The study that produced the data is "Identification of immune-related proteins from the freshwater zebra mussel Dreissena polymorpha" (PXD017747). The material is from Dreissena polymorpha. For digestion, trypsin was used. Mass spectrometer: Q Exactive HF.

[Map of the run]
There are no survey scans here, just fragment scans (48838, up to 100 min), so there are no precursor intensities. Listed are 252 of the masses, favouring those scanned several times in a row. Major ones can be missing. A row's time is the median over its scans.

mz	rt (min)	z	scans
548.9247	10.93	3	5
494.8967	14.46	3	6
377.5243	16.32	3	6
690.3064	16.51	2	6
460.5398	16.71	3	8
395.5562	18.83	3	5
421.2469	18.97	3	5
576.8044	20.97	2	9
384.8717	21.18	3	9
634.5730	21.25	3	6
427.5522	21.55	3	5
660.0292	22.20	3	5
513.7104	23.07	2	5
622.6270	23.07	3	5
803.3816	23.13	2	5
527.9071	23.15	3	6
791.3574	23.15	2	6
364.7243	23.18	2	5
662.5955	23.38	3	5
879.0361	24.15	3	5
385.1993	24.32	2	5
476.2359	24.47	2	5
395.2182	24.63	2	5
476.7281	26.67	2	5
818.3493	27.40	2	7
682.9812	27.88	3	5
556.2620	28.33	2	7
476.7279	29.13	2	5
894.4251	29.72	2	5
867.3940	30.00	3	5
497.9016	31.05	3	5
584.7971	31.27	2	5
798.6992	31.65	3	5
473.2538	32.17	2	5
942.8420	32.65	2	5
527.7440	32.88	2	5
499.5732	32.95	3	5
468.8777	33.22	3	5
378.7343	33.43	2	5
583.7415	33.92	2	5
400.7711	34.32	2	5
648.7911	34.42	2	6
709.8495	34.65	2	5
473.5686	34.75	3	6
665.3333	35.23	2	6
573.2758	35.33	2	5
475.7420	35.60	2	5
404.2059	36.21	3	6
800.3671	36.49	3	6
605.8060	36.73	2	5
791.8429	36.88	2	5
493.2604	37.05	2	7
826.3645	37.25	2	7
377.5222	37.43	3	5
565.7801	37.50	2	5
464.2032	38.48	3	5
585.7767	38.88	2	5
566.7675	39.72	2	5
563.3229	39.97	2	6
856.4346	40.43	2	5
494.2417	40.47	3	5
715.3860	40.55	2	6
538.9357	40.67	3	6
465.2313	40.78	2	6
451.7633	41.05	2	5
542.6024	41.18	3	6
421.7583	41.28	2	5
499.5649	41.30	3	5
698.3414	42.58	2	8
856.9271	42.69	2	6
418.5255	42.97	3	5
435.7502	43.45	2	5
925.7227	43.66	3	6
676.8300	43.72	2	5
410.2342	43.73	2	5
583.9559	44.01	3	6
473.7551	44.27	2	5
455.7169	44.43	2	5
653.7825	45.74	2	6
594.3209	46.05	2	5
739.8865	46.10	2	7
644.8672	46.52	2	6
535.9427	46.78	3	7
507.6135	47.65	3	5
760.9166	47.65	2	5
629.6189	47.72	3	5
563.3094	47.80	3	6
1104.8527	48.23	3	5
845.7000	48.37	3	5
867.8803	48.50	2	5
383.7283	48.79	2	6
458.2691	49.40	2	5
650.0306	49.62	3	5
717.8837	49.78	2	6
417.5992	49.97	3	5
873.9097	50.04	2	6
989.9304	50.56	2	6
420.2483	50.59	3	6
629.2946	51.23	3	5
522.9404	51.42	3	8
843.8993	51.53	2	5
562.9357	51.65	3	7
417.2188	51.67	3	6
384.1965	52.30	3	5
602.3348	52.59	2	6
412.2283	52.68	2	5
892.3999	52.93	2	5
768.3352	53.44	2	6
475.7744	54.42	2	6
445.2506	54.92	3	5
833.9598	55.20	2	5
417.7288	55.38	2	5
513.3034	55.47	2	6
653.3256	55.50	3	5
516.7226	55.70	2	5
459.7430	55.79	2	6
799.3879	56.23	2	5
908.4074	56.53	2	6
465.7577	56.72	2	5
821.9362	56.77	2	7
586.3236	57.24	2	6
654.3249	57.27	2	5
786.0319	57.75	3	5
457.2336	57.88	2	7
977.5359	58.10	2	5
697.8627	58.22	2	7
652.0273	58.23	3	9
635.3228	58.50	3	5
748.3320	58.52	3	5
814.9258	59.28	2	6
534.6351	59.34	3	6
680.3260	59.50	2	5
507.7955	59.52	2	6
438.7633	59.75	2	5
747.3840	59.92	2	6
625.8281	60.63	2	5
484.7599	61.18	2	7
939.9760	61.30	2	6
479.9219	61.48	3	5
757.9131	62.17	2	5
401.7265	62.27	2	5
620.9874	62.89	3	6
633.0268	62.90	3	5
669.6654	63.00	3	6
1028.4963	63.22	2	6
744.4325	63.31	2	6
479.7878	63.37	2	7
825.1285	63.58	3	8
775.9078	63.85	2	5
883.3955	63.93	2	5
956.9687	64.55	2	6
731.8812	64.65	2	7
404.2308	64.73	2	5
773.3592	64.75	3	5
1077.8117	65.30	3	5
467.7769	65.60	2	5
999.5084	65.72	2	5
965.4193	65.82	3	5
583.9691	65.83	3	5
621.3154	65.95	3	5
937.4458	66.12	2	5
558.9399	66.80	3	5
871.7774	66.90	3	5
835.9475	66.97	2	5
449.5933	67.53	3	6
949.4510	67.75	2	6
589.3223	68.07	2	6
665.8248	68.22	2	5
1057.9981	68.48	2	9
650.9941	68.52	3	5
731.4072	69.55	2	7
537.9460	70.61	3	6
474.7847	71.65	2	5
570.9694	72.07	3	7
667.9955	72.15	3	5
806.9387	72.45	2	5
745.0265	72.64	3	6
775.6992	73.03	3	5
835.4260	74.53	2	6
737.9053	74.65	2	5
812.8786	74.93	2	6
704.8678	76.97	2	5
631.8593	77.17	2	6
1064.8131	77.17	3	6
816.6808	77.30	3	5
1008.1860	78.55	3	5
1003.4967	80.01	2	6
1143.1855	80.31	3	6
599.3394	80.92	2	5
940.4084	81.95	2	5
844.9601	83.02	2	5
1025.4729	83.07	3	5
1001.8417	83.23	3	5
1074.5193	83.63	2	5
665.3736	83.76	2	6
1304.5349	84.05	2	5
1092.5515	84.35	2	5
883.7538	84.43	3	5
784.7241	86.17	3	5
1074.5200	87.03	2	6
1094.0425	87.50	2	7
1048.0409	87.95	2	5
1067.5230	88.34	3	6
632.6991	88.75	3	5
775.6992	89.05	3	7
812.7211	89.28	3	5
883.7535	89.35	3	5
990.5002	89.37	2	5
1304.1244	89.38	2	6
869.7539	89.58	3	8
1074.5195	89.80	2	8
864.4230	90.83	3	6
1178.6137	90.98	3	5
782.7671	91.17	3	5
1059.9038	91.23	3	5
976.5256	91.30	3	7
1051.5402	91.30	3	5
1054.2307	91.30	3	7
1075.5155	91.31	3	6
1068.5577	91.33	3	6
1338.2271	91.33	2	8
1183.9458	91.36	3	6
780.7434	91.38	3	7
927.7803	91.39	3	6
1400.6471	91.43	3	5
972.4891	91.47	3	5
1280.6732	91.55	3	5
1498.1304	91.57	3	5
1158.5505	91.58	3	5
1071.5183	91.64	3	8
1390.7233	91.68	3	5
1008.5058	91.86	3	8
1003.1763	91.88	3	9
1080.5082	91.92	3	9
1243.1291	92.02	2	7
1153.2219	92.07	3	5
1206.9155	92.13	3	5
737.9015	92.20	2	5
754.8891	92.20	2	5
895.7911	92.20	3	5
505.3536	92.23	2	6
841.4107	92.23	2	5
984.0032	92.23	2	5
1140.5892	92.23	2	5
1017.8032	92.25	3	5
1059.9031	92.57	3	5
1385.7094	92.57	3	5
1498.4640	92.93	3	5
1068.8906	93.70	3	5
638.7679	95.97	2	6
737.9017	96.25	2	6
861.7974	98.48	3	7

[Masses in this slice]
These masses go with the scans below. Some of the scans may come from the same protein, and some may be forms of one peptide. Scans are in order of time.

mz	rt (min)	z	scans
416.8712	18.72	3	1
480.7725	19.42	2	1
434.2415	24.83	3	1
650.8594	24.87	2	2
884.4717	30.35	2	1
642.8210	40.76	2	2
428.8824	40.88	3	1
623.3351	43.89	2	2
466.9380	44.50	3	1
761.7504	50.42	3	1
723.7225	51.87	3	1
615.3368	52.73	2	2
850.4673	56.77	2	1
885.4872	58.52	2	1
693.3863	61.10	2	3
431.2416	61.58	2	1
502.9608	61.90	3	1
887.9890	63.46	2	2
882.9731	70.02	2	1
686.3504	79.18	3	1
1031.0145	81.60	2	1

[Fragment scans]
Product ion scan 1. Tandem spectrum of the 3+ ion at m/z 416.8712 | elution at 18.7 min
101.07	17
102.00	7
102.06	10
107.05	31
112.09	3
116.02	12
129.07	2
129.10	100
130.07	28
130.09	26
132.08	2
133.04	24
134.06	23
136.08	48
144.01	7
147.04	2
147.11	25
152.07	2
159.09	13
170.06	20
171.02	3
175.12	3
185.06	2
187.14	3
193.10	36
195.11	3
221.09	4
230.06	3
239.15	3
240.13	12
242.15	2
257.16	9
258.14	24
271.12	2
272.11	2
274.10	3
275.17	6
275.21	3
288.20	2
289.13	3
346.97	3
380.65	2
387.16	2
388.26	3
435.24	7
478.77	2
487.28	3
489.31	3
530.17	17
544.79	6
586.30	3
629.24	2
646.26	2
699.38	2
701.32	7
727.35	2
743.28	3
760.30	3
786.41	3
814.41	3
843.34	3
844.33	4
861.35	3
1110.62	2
Peptide candidates:
1. C(cam)DDRVNTLQK (prob. 0.99)
Matched peaks: [(101.07, "imm. Q"), (112.09, "imm. R-NH3"), (129.10, "y1-H2O"), (130.09, "y1-NH3"), (133.04, "a1"), (147.11, "y1"), (257.16, "y2-H2O"), (258.14, "y2-NH3"), (274.10, "b4(2+)"), (275.17, "y2"), (380.65, "b6(2+)"), (387.16, "internal-DDR"), (388.26, "y3"), (478.77, "y8-NH3(2+)"), (487.28, "y8(2+)"), (489.31, "y4"), (530.17, "b4-NH3"), (544.79, "y9(2+)"), (629.24, "b5-NH3"), (646.26, "b5"), (743.28, "b6-NH3"), (760.30, "b6"), (843.34, "b7-H2O"), (844.33, "b7-NH3"), (861.35, "b7")]

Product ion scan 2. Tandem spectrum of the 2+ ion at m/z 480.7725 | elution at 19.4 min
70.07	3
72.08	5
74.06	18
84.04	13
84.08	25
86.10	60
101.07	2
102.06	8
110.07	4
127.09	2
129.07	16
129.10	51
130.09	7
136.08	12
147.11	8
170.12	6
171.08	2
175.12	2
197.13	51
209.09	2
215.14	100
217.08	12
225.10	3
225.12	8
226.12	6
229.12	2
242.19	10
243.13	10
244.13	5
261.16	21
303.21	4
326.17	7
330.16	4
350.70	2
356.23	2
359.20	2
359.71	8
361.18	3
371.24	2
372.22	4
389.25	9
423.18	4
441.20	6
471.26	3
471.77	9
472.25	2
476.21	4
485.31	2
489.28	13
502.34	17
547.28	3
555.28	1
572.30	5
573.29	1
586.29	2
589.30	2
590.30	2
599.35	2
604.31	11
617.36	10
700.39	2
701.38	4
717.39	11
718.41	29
Peptide candidates:
1. EITDLKNK (prob. 0.99)
Matched peaks: [(74.06, "imm. T"), (84.04, "imm. E-H2O"), (84.08, "imm. K-NH3"), (86.10, "imm. L/I"), (102.06, "a1"), (129.10, "y1-H2O"), (130.09, "y1-NH3"), (147.11, "y1"), (215.14, "a2"), (217.08, "internal-TD"), (225.12, "b2-H2O"), (229.12, "internal-DL"), (242.19, "internal-LK"), (243.13, "b2"), (244.13, "y2-NH3"), (261.16, "y2"), (326.17, "b3-H2O"), (330.16, "internal-ITD"), (350.70, "b6(2+)"), (356.23, "internal-LKN"), (359.71, "y6(2+)"), (371.24, "y3-H2O"), (372.22, "y3-NH3"), (389.25, "y3"), (441.20, "b4-H2O"), (471.26, "internal-DLKN"), (471.77, "precursor-H2O(2+)"), (485.31, "y4-NH3"), (502.34, "y4"), (572.30, "b5"), (599.35, "y5-H2O"), (617.36, "y5"), (700.39, "b6"), (701.38, "y6-NH3"), (718.41, "y6")]

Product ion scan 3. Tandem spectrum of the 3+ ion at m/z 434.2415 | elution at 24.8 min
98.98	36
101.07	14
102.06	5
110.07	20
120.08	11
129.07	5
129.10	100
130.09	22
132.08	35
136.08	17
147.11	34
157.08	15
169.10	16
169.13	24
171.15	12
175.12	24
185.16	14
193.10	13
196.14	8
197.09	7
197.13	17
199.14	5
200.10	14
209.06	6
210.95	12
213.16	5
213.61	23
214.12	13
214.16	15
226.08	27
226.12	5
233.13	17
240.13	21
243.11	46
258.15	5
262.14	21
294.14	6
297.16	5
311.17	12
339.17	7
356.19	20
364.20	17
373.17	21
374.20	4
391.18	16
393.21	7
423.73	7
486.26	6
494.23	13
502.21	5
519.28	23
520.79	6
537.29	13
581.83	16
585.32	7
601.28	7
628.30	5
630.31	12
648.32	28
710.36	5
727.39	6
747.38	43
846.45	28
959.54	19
Peptide candidates:
1. VNQLVVEKEDK (prob. 0.99)
Matched peaks: [(101.07, "imm. Q"), (102.06, "imm. E"), (129.10, "y1-H2O"), (130.09, "y1-NH3"), (147.11, "y1"), (197.09, "b2-NH3"), (214.12, "b2"), (262.14, "y2"), (356.19, "internal-NQL"), (373.17, "y3-H2O"), (374.20, "y6(2+)"), (391.18, "y3"), (423.73, "y7(2+)"), (519.28, "y4"), (630.31, "y5-H2O"), (648.32, "y5"), (747.38, "y6"), (846.45, "y7"), (959.54, "y8")]

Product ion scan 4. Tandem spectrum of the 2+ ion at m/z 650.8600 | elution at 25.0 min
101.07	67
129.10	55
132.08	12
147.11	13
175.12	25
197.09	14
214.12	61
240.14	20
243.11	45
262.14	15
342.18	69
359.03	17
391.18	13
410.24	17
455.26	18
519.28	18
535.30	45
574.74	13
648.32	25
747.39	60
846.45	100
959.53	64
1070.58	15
The same neutral mass as scan 3, at another charge and at about the same time. Shared peaks include that scan's y1, y2, y3, y4, y5, y6, y7 and y8.
Peptide candidates:
1. VNQLVVEKEDK (prob. 0.99)
Matched peaks: [(101.07, "imm. Q"), (129.10, "y1-H2O"), (147.11, "y1"), (197.09, "b2-NH3"), (214.12, "b2"), (243.11, "internal-NQ"), (262.14, "y2"), (342.18, "b3"), (391.18, "y3"), (455.26, "b4"), (519.28, "y4"), (535.30, "y9-H2O(2+)"), (648.32, "y5"), (747.39, "y6"), (846.45, "y7"), (959.53, "y8"), (1070.58, "y9-NH3")]

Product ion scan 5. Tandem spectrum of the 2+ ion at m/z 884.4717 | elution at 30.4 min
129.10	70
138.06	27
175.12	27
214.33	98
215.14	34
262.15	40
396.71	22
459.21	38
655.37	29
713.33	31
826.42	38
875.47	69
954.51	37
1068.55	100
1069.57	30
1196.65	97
Compared with scan 2, this peptide measures about 807.40 Da heavier. Moved by the same mass: scan 2's y1 to 954.51 (y8 here), y2 to 1068.55 (y9 here), y3 to 1196.65 (y10 here).
Peptide candidates:
1. EITDLKNKLNAHESR (prob. 0.99)
Matched peaks: [(175.12, "y1"), (215.14, "a2"), (262.15, "y2"), (459.21, "b4"), (655.37, "y11(2+)"), (713.33, "y6"), (826.42, "y7"), (875.47, "precursor-H2O(2+)"), (954.51, "y8"), (1068.55, "y9"), (1196.65, "y10")]

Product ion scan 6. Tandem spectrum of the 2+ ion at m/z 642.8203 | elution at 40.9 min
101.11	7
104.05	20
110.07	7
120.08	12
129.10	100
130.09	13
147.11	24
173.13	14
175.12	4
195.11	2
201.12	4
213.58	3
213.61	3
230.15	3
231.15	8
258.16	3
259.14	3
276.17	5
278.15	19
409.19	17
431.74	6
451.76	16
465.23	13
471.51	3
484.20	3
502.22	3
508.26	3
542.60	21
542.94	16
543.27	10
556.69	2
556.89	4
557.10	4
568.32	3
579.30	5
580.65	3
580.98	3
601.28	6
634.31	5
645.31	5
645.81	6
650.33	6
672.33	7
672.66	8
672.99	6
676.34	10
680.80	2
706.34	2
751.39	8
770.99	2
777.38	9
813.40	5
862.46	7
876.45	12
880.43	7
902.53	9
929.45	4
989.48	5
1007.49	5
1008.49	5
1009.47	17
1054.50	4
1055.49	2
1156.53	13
Peptide candidates:
1. KFEETAAVMMK (prob. 0.99)
Matched peaks: [(101.11, "a1"), (104.05, "imm. M"), (120.08, "imm. F"), (129.10, "y1-H2O"), (130.09, "y1-NH3"), (147.11, "y1"), (258.16, "b2-H2O"), (259.14, "b2-NH3"), (276.17, "b2"), (278.15, "y2"), (409.19, "y3"), (508.26, "y4"), (579.30, "y5"), (634.31, "precursor-NH3(2+)"), (650.33, "y6"), (706.34, "b6"), (751.39, "y7"), (777.38, "b7"), (876.45, "b8"), (880.43, "y8"), (989.48, "b9-H2O"), (1007.49, "b9"), (1008.49, "b9 isotope"), (1009.47, "y9"), (1156.53, "y10")]

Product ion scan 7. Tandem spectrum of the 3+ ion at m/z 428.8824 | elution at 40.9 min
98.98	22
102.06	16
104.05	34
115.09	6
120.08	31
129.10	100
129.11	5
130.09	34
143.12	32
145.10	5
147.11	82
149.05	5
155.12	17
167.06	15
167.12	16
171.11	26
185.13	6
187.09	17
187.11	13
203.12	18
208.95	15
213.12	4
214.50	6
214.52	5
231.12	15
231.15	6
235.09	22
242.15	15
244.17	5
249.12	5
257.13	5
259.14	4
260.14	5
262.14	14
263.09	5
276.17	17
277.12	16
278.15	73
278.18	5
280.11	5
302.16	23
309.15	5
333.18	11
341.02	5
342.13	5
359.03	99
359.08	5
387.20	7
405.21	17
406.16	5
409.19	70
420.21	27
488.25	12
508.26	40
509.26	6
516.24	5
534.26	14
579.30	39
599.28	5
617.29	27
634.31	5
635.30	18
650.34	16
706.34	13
The same neutral mass as scan 6, at another charge and at about the same time. Recurring here: that scan's b2, b6, y1, y2, y3, y4, y5 and y6.
Peptide candidates:
1. KFEETAAVMMK (prob. 0.99)
Matched peaks: [(102.06, "imm. E"), (104.05, "imm. M"), (120.08, "imm. F"), (129.10, "y1-H2O"), (130.09, "y1-NH3"), (143.12, "internal-AV-CO"), (147.11, "y1"), (171.11, "internal-AV"), (203.12, "internal-VM-CO"), (231.12, "internal-VM"), (235.09, "internal-MM-CO"), (242.15, "internal-AAV"), (249.12, "internal-FE-CO"), (259.14, "b2-NH3"), (260.14, "y2-H2O"), (263.09, "internal-MM"), (276.17, "b2"), (277.12, "internal-FE"), (278.15, "y2"), (302.16, "internal-AVM"), (309.15, "b5-H2O(2+)"), (387.20, "b3-H2O"), (405.21, "b3"), (406.16, "internal-FEE"), (409.19, "y3"), (508.26, "y4"), (516.24, "b4-H2O"), (534.26, "b4"), (579.30, "y5"), (617.29, "b5-H2O"), (635.30, "b5"), (650.34, "y6"), (706.34, "b6")]

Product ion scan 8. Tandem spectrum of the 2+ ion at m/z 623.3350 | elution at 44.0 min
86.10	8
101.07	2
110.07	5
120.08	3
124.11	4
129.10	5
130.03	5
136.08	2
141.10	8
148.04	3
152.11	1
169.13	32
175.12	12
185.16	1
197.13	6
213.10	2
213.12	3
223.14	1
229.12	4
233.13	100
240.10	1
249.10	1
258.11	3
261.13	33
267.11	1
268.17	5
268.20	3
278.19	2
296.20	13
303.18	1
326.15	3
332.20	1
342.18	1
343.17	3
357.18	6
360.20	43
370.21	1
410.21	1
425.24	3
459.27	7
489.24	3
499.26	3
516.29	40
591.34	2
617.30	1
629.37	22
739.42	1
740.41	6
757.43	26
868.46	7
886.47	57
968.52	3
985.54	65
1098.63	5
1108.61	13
Peptide candidates:
1. M(ox)IVEQIGVGQR (prob. 0.99)
Matched peaks: [(86.10, "imm. L/I"), (101.07, "imm. Q"), (175.12, "y1"), (197.13, "b2-CH4SO"), (229.12, "internal-VE"), (233.13, "a2"), (240.10, "internal-EQ-H2O"), (258.11, "internal-EQ"), (261.13, "b2"), (296.20, "b3-CH4SO"), (303.18, "y2"), (332.20, "a3"), (342.18, "b3-H2O"), (343.17, "y3-NH3"), (357.18, "internal-VEQ"), (360.20, "b3"), (425.24, "b4-CH4SO"), (459.27, "y4"), (489.24, "b4"), (499.26, "y5-NH3"), (516.29, "y5"), (591.34, "precursor-CH4SO(2+)"), (617.30, "b5"), (629.37, "y6"), (740.41, "y7-NH3"), (757.43, "y7"), (868.46, "b8-H2O"), (886.47, "b8"), (968.52, "y9-NH3"), (985.54, "y9"), (1098.63, "y10")]

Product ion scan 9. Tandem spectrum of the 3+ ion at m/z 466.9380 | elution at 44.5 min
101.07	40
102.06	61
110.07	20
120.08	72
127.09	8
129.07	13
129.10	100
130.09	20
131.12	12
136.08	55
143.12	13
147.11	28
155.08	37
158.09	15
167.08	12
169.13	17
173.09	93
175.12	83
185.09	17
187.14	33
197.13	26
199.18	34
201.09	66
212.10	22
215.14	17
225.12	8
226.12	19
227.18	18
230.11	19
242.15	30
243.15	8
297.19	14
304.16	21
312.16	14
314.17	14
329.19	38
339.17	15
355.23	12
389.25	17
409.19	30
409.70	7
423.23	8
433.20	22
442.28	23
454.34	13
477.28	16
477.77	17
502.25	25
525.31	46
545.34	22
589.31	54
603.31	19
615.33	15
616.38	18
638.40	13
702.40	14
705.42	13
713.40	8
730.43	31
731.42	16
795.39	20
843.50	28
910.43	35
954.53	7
Peptide candidates:
1. AELLQ(deam)LNAGVNKK (prob. 0.75)
2. AELLQLNAGVNKK with an M+1 precursor (prob. 0.15)
Matched peaks (best match): [(102.06, "imm. E"), (129.10, "y1-H2O"), (130.09, "y1-NH3"), (147.11, "y1"), (173.09, "a2"), (201.09, "b2"), (314.17, "b3"), (389.25, "y3"), (545.34, "y5"), (616.38, "y6"), (713.40, "y7-NH3"), (843.50, "y8")]

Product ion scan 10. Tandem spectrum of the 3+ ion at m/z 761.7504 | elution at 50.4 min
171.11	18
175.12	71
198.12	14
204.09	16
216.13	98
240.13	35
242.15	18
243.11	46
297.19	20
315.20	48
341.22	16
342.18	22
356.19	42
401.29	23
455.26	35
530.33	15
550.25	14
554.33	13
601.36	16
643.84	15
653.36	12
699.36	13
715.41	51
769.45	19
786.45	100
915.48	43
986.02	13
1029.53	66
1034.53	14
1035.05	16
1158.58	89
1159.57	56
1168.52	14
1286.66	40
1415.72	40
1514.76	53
Peptide candidates:
1. SKVNQLVVEKENEANAELLR (prob. 0.99)
Matched peaks: [(175.12, "y1"), (198.12, "b2-H2O"), (216.13, "b2"), (242.15, "internal-QL"), (243.11, "internal-NQ"), (297.19, "b3-H2O"), (315.20, "b3"), (341.22, "internal-QLV"), (342.18, "internal-VNQ"), (356.19, "internal-NQL"), (401.29, "y3"), (455.26, "internal-VNQL"), (530.33, "y4"), (554.33, "b10-H2O(2+)"), (601.36, "y5"), (643.84, "y11(2+)"), (653.36, "b6-NH3"), (699.36, "y12-H2O(2+)"), (715.41, "y6"), (769.45, "b7"), (786.45, "y7"), (915.48, "y8"), (1029.53, "y9"), (1158.58, "y10"), (1286.66, "y11"), (1415.72, "y12"), (1514.76, "y13")]

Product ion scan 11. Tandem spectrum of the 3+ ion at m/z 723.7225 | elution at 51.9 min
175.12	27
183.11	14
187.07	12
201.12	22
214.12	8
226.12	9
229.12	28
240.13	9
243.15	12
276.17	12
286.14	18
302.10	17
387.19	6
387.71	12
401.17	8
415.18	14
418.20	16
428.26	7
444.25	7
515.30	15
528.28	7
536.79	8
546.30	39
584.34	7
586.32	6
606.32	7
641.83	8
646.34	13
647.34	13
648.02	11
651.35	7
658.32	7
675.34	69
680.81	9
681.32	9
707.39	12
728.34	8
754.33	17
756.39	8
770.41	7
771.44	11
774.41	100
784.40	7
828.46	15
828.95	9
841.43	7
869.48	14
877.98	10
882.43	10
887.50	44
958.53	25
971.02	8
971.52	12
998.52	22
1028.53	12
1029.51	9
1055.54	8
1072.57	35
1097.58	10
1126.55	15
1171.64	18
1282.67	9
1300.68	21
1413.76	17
Peptide candidates:
1. LDGEVNKLEVNALVEKNER (prob. 0.99)
Matched peaks: [(175.12, "y1"), (187.07, "internal-GE"), (201.12, "a2"), (214.12, "internal-VN"), (229.12, "b2"), (243.15, "internal-NK"), (286.14, "b3"), (302.10, "internal-DGE"), (387.19, "a4"), (387.71, "y6(2+)"), (401.17, "internal-DGEV"), (415.18, "b4"), (418.20, "y3"), (444.25, "y7(2+)"), (536.79, "y9(2+)"), (546.30, "y4"), (586.32, "y10(2+)"), (606.32, "b11(2+)"), (641.83, "b12(2+)"), (658.32, "y5-NH3"), (675.34, "y5"), (707.39, "y12(2+)"), (756.39, "b7"), (771.44, "y13(2+)"), (774.41, "y6"), (828.46, "y14(2+)"), (869.48, "b8"), (877.98, "y15(2+)"), (887.50, "y7"), (958.53, "y8"), (971.02, "y17(2+)"), (998.52, "b9"), (1028.53, "y18(2+)"), (1055.54, "y9-NH3"), (1072.57, "y9"), (1097.58, "b10"), (1171.64, "y10"), (1282.67, "b12"), (1300.68, "y11"), (1413.76, "y12")]

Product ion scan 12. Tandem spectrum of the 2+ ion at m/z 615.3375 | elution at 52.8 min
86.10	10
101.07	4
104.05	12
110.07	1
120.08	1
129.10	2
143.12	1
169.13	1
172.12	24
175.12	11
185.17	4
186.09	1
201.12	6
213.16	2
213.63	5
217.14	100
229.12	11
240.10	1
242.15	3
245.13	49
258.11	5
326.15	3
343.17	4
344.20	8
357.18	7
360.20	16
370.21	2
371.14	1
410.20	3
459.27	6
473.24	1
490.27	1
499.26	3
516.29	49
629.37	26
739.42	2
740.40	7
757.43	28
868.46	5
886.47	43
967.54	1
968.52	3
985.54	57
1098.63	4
Compared with scan 8, this peptide measures about 16.00 Da lighter. The peaks in common include scan 8's y1, y4, y5, y6, y7, y9 and y10. Shifted by that mass: that scan's b2 to 245.13, b3 to 344.20, b4 to 473.24.
Peptide candidates:
1. MIVEQIGVGQR (prob. 0.99)
Matched peaks: [(86.10, "imm. L/I"), (101.07, "imm. Q"), (104.05, "imm. M"), (175.12, "y1"), (185.17, "internal-IV-CO"), (186.09, "internal-GQ"), (201.12, "internal-VE-CO"), (213.16, "internal-IV"), (217.14, "a2"), (229.12, "internal-VE"), (240.10, "internal-EQ-H2O"), (242.15, "internal-QI"), (245.13, "b2"), (258.11, "internal-EQ"), (343.17, "y3-NH3"), (344.20, "b3"), (357.18, "internal-VEQ"), (360.20, "y3"), (459.27, "y4"), (473.24, "b4"), (499.26, "y5-NH3"), (516.29, "y5"), (629.37, "y6"), (740.40, "y7-NH3"), (757.43, "y7"), (868.46, "y8-H2O"), (886.47, "y8"), (967.54, "y9-H2O"), (968.52, "y9-NH3"), (985.54, "y9"), (1098.63, "y10")]

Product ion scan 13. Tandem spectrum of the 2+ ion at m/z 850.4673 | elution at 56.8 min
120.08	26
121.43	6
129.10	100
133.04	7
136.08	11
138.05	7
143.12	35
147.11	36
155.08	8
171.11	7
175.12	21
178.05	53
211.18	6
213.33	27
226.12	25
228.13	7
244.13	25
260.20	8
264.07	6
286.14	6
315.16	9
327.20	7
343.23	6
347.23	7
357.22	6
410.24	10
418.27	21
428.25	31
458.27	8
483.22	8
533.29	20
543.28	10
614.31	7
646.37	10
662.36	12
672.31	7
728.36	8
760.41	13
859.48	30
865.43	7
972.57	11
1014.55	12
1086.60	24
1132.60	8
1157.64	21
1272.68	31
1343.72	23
Peptide candidates:
1. IDKADANILK(cam)LDASR (prob. 0.60)
2. IDKADANILKLD(cam)ASR (prob. 0.10)
Matched peaks (best match): [(175.12, "y1"), (315.16, "internal-DKA"), (357.22, "b3"), (410.24, "b4-H2O"), (428.25, "b4"), (543.28, "b5"), (614.31, "b6"), (728.36, "b7"), (859.48, "y7"), (972.57, "y8"), (1157.64, "y10"), (1272.68, "y11"), (1343.72, "y12")]

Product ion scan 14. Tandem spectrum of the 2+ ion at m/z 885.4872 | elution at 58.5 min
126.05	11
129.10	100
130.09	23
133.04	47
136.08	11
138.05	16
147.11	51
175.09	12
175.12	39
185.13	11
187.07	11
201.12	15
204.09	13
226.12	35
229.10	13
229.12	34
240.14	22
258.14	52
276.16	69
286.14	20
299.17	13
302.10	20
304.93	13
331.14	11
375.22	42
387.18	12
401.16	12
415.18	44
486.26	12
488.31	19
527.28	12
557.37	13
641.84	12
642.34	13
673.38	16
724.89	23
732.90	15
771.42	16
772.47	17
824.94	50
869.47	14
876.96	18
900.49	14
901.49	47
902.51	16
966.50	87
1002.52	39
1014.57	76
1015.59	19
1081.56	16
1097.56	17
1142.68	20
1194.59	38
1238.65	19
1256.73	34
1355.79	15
Against scan 11, this peptide measures about 399.19 Da lighter. The peaks in common include that scan's b2, b3, b4, b8, b10 and b12(2+). Moved by the same mass: that scan's y4 to 147.11 (y1 here), y5 to 276.16 (y2 here), y6 to 375.22 (y3 here), y7 to 488.31 (y4 here), y9 to 673.38 (y6 here).
Peptide candidates:
1. LDGEVNKLEVNALVEK (prob. 0.99)
Matched peaks: [(129.10, "y1-H2O"), (130.09, "y1-NH3"), (147.11, "y1"), (185.13, "internal-AL"), (187.07, "internal-GE"), (201.12, "a2"), (229.12, "b2"), (258.14, "a3"), (276.16, "y2"), (286.14, "b3"), (302.10, "internal-DGE"), (375.22, "y3"), (387.18, "a4"), (401.16, "internal-DGEV"), (415.18, "b4"), (488.31, "y4"), (641.84, "b12(2+)"), (642.34, "b12(2+) isotope"), (673.38, "y6"), (771.42, "y14(2+)"), (772.47, "y7"), (869.47, "b8"), (876.96, "precursor-NH3(2+)"), (901.49, "y8"), (1014.57, "y9"), (1097.56, "b10"), (1142.68, "y10"), (1194.59, "b11-NH3"), (1256.73, "y11"), (1355.79, "y12")]

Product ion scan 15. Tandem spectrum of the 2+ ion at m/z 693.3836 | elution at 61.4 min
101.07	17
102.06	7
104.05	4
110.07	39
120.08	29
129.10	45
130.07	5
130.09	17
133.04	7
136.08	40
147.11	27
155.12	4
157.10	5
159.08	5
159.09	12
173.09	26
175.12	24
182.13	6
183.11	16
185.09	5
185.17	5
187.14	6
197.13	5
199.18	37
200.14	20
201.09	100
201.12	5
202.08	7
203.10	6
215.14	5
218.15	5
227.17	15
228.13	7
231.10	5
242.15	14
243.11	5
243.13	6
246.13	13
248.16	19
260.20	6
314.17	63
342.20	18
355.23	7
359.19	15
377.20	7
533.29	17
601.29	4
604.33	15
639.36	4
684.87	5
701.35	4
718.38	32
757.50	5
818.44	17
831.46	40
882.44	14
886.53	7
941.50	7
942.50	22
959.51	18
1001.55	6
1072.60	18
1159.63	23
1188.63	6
Peptide candidates:
1. AELLQLNAGVETK (prob. 0.50)
2. AEILQLNAGVETK (prob. 0.50)
Matched peaks (best match): [(101.07, "imm. Q"), (102.06, "imm. E"), (129.10, "y1-H2O"), (130.09, "y1-NH3"), (147.11, "y1"), (157.10, "internal-GV"), (173.09, "a2"), (199.18, "internal-LL-CO"), (200.14, "internal-LN-CO"), (201.09, "b2"), (203.10, "internal-ET-CO"), (215.14, "internal-EL-CO"), (227.17, "internal-LL"), (228.13, "internal-LN"), (231.10, "internal-ET"), (242.15, "internal-LQ"), (243.11, "internal-NAG"), (243.13, "internal-EL"), (248.16, "y2"), (314.17, "b3"), (355.23, "internal-LLQ"), (359.19, "y3-H2O"), (377.20, "y3"), (533.29, "y5"), (604.33, "y6"), (684.87, "precursor-NH3(2+)"), (718.38, "y7"), (831.46, "y8"), (941.50, "y9-H2O"), (942.50, "y9-NH3"), (959.51, "y9"), (1072.60, "y10")]

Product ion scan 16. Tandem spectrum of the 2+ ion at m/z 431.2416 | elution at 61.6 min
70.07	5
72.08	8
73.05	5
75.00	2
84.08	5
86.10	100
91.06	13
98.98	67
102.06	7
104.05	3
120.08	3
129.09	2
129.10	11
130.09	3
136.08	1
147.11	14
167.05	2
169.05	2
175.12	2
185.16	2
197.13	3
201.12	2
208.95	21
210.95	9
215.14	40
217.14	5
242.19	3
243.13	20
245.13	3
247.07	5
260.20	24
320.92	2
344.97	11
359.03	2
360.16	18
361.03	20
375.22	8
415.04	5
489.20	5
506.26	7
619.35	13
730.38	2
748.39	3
Peptide candidates:
1. LEIMDLK (prob. 0.95)
Matched peaks: [(84.08, "imm. K-NH3"), (86.10, "imm. L/I"), (102.06, "imm. E"), (104.05, "imm. M"), (129.10, "y1-H2O"), (130.09, "y1-NH3"), (147.11, "y1"), (215.14, "a2"), (217.14, "internal-IM-CO"), (242.19, "y2-H2O"), (243.13, "b2"), (245.13, "internal-IM"), (247.07, "internal-MD"), (260.20, "y2"), (360.16, "internal-IMD"), (375.22, "y3"), (489.20, "internal-EIMD"), (506.26, "y4"), (619.35, "y5"), (730.38, "y6-H2O"), (748.39, "y6")]

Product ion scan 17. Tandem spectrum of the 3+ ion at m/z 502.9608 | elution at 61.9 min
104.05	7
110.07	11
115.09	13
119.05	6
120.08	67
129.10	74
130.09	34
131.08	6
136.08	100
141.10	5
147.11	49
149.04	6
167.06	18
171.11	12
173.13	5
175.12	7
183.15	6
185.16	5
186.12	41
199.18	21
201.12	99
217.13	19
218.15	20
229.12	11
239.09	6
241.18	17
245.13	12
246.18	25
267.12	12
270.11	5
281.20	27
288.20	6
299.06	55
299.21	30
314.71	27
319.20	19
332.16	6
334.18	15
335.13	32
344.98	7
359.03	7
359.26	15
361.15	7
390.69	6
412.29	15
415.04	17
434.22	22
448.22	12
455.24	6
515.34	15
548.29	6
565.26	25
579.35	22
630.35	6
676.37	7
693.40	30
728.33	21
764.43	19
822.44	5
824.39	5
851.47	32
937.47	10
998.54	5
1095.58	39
Peptide candidates:
1. IGKLPFSANGYLVK (prob. 0.99)
Matched peaks: [(120.08, "imm. F"), (129.10, "y1-H2O"), (130.09, "y1-NH3"), (136.08, "imm. Y"), (141.10, "b3-H2O(2+)"), (147.11, "y1"), (171.11, "b2"), (186.12, "internal-GK"), (217.13, "internal-PF-CO"), (245.13, "internal-PF"), (246.18, "y2"), (281.20, "b3-H2O"), (299.21, "b3"), (332.16, "internal-PFS"), (334.18, "internal-GYL"), (335.13, "internal-NGY"), (359.26, "y3"), (412.29, "b4"), (448.22, "internal-NGYL"), (548.29, "y10(2+)"), (579.35, "y5"), (676.37, "y6-NH3"), (693.40, "y6"), (764.43, "y7"), (851.47, "y8"), (998.54, "y9"), (1095.58, "y10")]

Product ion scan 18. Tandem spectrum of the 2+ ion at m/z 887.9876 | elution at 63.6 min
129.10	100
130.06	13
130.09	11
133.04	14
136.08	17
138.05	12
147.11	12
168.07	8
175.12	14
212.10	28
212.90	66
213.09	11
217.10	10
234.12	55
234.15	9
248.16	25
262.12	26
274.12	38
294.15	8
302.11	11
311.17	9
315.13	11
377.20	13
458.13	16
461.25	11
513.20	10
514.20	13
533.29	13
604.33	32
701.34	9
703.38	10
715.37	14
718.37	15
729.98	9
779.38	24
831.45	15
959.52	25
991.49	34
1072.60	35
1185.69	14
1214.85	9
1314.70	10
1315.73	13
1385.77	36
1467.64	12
Peptide candidates:
1. NFKAELLQLNAGVETK (prob. 0.99)
Matched peaks: [(129.10, "y1-H2O"), (130.09, "y1-NH3"), (147.11, "y1"), (234.12, "a2"), (248.16, "y2"), (262.12, "b2"), (377.20, "y3"), (461.25, "b4"), (533.29, "y5"), (604.33, "y6"), (701.34, "y7-NH3"), (703.38, "b6"), (718.37, "y7"), (831.45, "y8"), (959.52, "y9"), (1072.60, "y10"), (1185.69, "y11"), (1314.70, "y12"), (1385.77, "y13")]

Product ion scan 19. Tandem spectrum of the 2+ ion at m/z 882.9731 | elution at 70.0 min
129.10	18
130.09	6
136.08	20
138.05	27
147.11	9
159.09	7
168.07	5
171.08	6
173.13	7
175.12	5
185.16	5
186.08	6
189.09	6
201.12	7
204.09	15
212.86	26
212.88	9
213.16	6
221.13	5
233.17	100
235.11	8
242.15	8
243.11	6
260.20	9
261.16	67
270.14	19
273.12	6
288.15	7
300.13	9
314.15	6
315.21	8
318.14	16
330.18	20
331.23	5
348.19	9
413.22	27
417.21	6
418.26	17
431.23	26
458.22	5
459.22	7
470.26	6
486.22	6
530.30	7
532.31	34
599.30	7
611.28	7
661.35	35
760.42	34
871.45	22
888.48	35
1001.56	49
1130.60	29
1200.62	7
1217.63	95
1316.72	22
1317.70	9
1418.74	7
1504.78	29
Peptide candidates:
1. LFSTVSEIQVENSALK (prob. 0.99)
Matched peaks: [(129.10, "y1-H2O"), (130.09, "y1-NH3"), (147.11, "y1"), (171.08, "internal-ST-H2O"), (173.13, "internal-TV-CO"), (189.09, "internal-ST"), (201.12, "internal-TV"), (233.17, "a2"), (235.11, "internal-FS"), (242.15, "internal-IQ"), (260.20, "y2"), (261.16, "b2"), (270.14, "internal-STV-H2O"), (273.12, "internal-NSA"), (288.15, "internal-STV"), (331.23, "y3"), (348.19, "b3"), (418.26, "y4"), (431.23, "b4-H2O"), (458.22, "internal-SEIQ"), (470.26, "internal-EIQV"), (530.30, "b5-H2O"), (532.31, "y5"), (661.35, "y6"), (760.42, "y7"), (871.45, "y8-NH3"), (888.48, "y8"), (1001.56, "y9"), (1130.60, "y10"), (1217.63, "y11"), (1504.78, "y14")]

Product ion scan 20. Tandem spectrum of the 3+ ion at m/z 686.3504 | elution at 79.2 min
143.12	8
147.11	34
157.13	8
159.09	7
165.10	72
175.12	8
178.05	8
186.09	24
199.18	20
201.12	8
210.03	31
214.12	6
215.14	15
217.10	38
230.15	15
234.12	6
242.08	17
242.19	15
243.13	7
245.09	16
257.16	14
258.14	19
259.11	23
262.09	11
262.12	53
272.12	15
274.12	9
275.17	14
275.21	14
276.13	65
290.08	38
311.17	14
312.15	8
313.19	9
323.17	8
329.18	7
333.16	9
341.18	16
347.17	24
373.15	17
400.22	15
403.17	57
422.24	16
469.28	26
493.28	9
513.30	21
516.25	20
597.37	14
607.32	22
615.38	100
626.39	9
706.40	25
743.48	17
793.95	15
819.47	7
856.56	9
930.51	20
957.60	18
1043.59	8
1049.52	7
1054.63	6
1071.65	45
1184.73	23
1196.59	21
Peptide candidates:
1. FNAGIETKFDDIVNAFQK (prob. 0.99)
Matched peaks: [(147.11, "y1"), (234.12, "a2"), (245.09, "b2-NH3"), (257.16, "y2-H2O"), (258.14, "y2-NH3"), (262.12, "b2"), (275.17, "y2"), (333.16, "b3"), (347.17, "internal-AFQ"), (373.15, "b4-NH3"), (422.24, "y3"), (493.28, "y4"), (607.32, "y5"), (819.47, "y7"), (1049.52, "y9"), (1196.59, "y10")]

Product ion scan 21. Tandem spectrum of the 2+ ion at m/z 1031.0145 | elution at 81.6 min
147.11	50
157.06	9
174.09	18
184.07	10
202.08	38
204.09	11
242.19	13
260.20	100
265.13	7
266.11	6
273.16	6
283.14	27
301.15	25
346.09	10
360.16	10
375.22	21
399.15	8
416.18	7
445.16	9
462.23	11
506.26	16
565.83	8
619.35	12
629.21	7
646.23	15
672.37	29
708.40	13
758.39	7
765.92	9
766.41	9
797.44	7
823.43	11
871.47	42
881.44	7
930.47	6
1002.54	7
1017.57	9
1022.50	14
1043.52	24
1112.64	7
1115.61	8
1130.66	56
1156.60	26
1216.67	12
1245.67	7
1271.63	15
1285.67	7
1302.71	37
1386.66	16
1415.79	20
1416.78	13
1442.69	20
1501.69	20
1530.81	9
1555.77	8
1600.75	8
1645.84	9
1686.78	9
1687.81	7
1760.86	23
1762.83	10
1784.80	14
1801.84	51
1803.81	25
Relative to scan 16, this peptide measures about 1199.55 Da heavier. Shared peaks include scan 16's y1, y2, y3, y4 and y5. Shifted by that mass: that scan's b2 to 1442.69 (b13 here).
Peptide candidates:
1. NSVDDDIGDIRLEIMDLK (prob. 0.99)
Matched peaks: [(147.11, "y1"), (174.09, "a2"), (184.07, "b2-H2O"), (202.08, "b2"), (242.19, "y2-H2O"), (260.20, "y2"), (273.16, "a3"), (283.14, "b3-H2O"), (301.15, "b3"), (346.09, "internal-DDD"), (360.16, "internal-IMD"), (375.22, "y3"), (399.15, "b4-NH3"), (416.18, "b4"), (445.16, "internal-VDDD"), (506.26, "y4"), (565.83, "y9(2+)"), (619.35, "y5"), (629.21, "b6-NH3"), (646.23, "b6"), (708.40, "y12(2+)"), (765.92, "y13(2+)"), (823.43, "y14(2+)"), (930.47, "y16(2+)"), (1017.57, "y8"), (1022.50, "precursor-NH3(2+)"), (1112.64, "y9-H2O"), (1130.66, "y9"), (1245.67, "y10"), (1285.67, "y11-NH3"), (1302.71, "y11"), (1415.79, "y12"), (1442.69, "b13"), (1530.81, "y13"), (1555.77, "b14"), (1645.84, "y14"), (1686.78, "b15"), (1760.86, "y15"), (1784.80, "b16-NH3"), (1801.84, "b16")]

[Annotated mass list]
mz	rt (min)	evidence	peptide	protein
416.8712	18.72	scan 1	C(cam)DDRVNTLQK	MIB/HERC2 domain-containing protein (A0A9D4C7D6)
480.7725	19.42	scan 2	EITDLKNK	MIB/HERC2 domain-containing protein (A0A9D4C7D6)
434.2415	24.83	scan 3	VNQLVVEKEDK	MIB/HERC2 domain-containing protein (A0A9D4C7D6)
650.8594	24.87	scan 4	VNQLVVEKEDK	MIB/HERC2 domain-containing protein (A0A9D4C7D6)
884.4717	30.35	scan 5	EITDLKNKLNAHESR	MIB/HERC2 domain-containing protein (A0A9D4C7D6)
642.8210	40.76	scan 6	KFEETAAVMMK	MIB/HERC2 domain-containing protein (A0A9D4C7D6)
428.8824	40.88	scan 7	KFEETAAVMMK	MIB/HERC2 domain-containing protein (A0A9D4C7D6)
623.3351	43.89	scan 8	M(ox)IVEQIGVGQR	a variant or close relative of MIB/HERC2 domain-containing protein (A0A9D4C7D6)
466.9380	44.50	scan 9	AELLQ(deam)LNAGVNKK (uncertain)	MIB/HERC2 domain-containing protein (A0A9D4C7D6)
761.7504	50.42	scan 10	SKVNQLVVEKENEANAELLR	a variant or close relative of MIB/HERC2 domain-containing protein (A0A9D4C7D6)
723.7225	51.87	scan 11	LDGEVNKLEVNALVEKNER	MIB/HERC2 domain-containing protein (A0A9D4C7D6)
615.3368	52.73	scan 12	MIVEQIGVGQR	a variant or close relative of MIB/HERC2 domain-containing protein (A0A9D4C7D6)
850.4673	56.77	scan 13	IDKADANILK(cam)LDASR (uncertain)	a variant or close relative of MIB/HERC2 domain-containing protein (A0A9D4C7D6), if the peptide is right
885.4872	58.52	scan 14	LDGEVNKLEVNALVEK	MIB/HERC2 domain-containing protein (A0A9D4C7D6)
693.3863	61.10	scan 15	AELLQLNAGVETK (I or L uncertain)	MIB/HERC2 domain-containing protein (A0A9D4C7D6)
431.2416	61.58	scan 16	LEIMDLK	MIB/HERC2 domain-containing protein (A0A9D4C7D6)
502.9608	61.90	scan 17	IGKLPFSANGYLVK	MIB/HERC2 domain-containing protein (A0A9D4C7D6)
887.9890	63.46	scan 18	NFKAELLQLNAGVETK	MIB/HERC2 domain-containing protein (A0A9D4C7D6)
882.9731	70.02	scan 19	LFSTVSEIQVENSALK	a variant or close relative of MIB/HERC2 domain-containing protein (A0A9D4C7D6)
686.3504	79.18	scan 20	FNAGIETKFDDIVNAFQK	a variant or close relative of MIB/HERC2 domain-containing protein (A0A9D4C7D6)
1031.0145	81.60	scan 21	NSVDDDIGDIRLEIMDLK	a variant or close relative of MIB/HERC2 domain-containing protein (A0A9D4C7D6)

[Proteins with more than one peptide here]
- Scans 1, 2, 3, 4, 5, 6, 7, 8, 9, 10, 11, 12, 14, 15, 16, 17, 18, 19, 20 and 21: 17 peptides of MIB/HERC2 domain-containing protein (DPMN_061406, A0A9D4C7D6) or of its close relatives. Scan 13 may belong here too.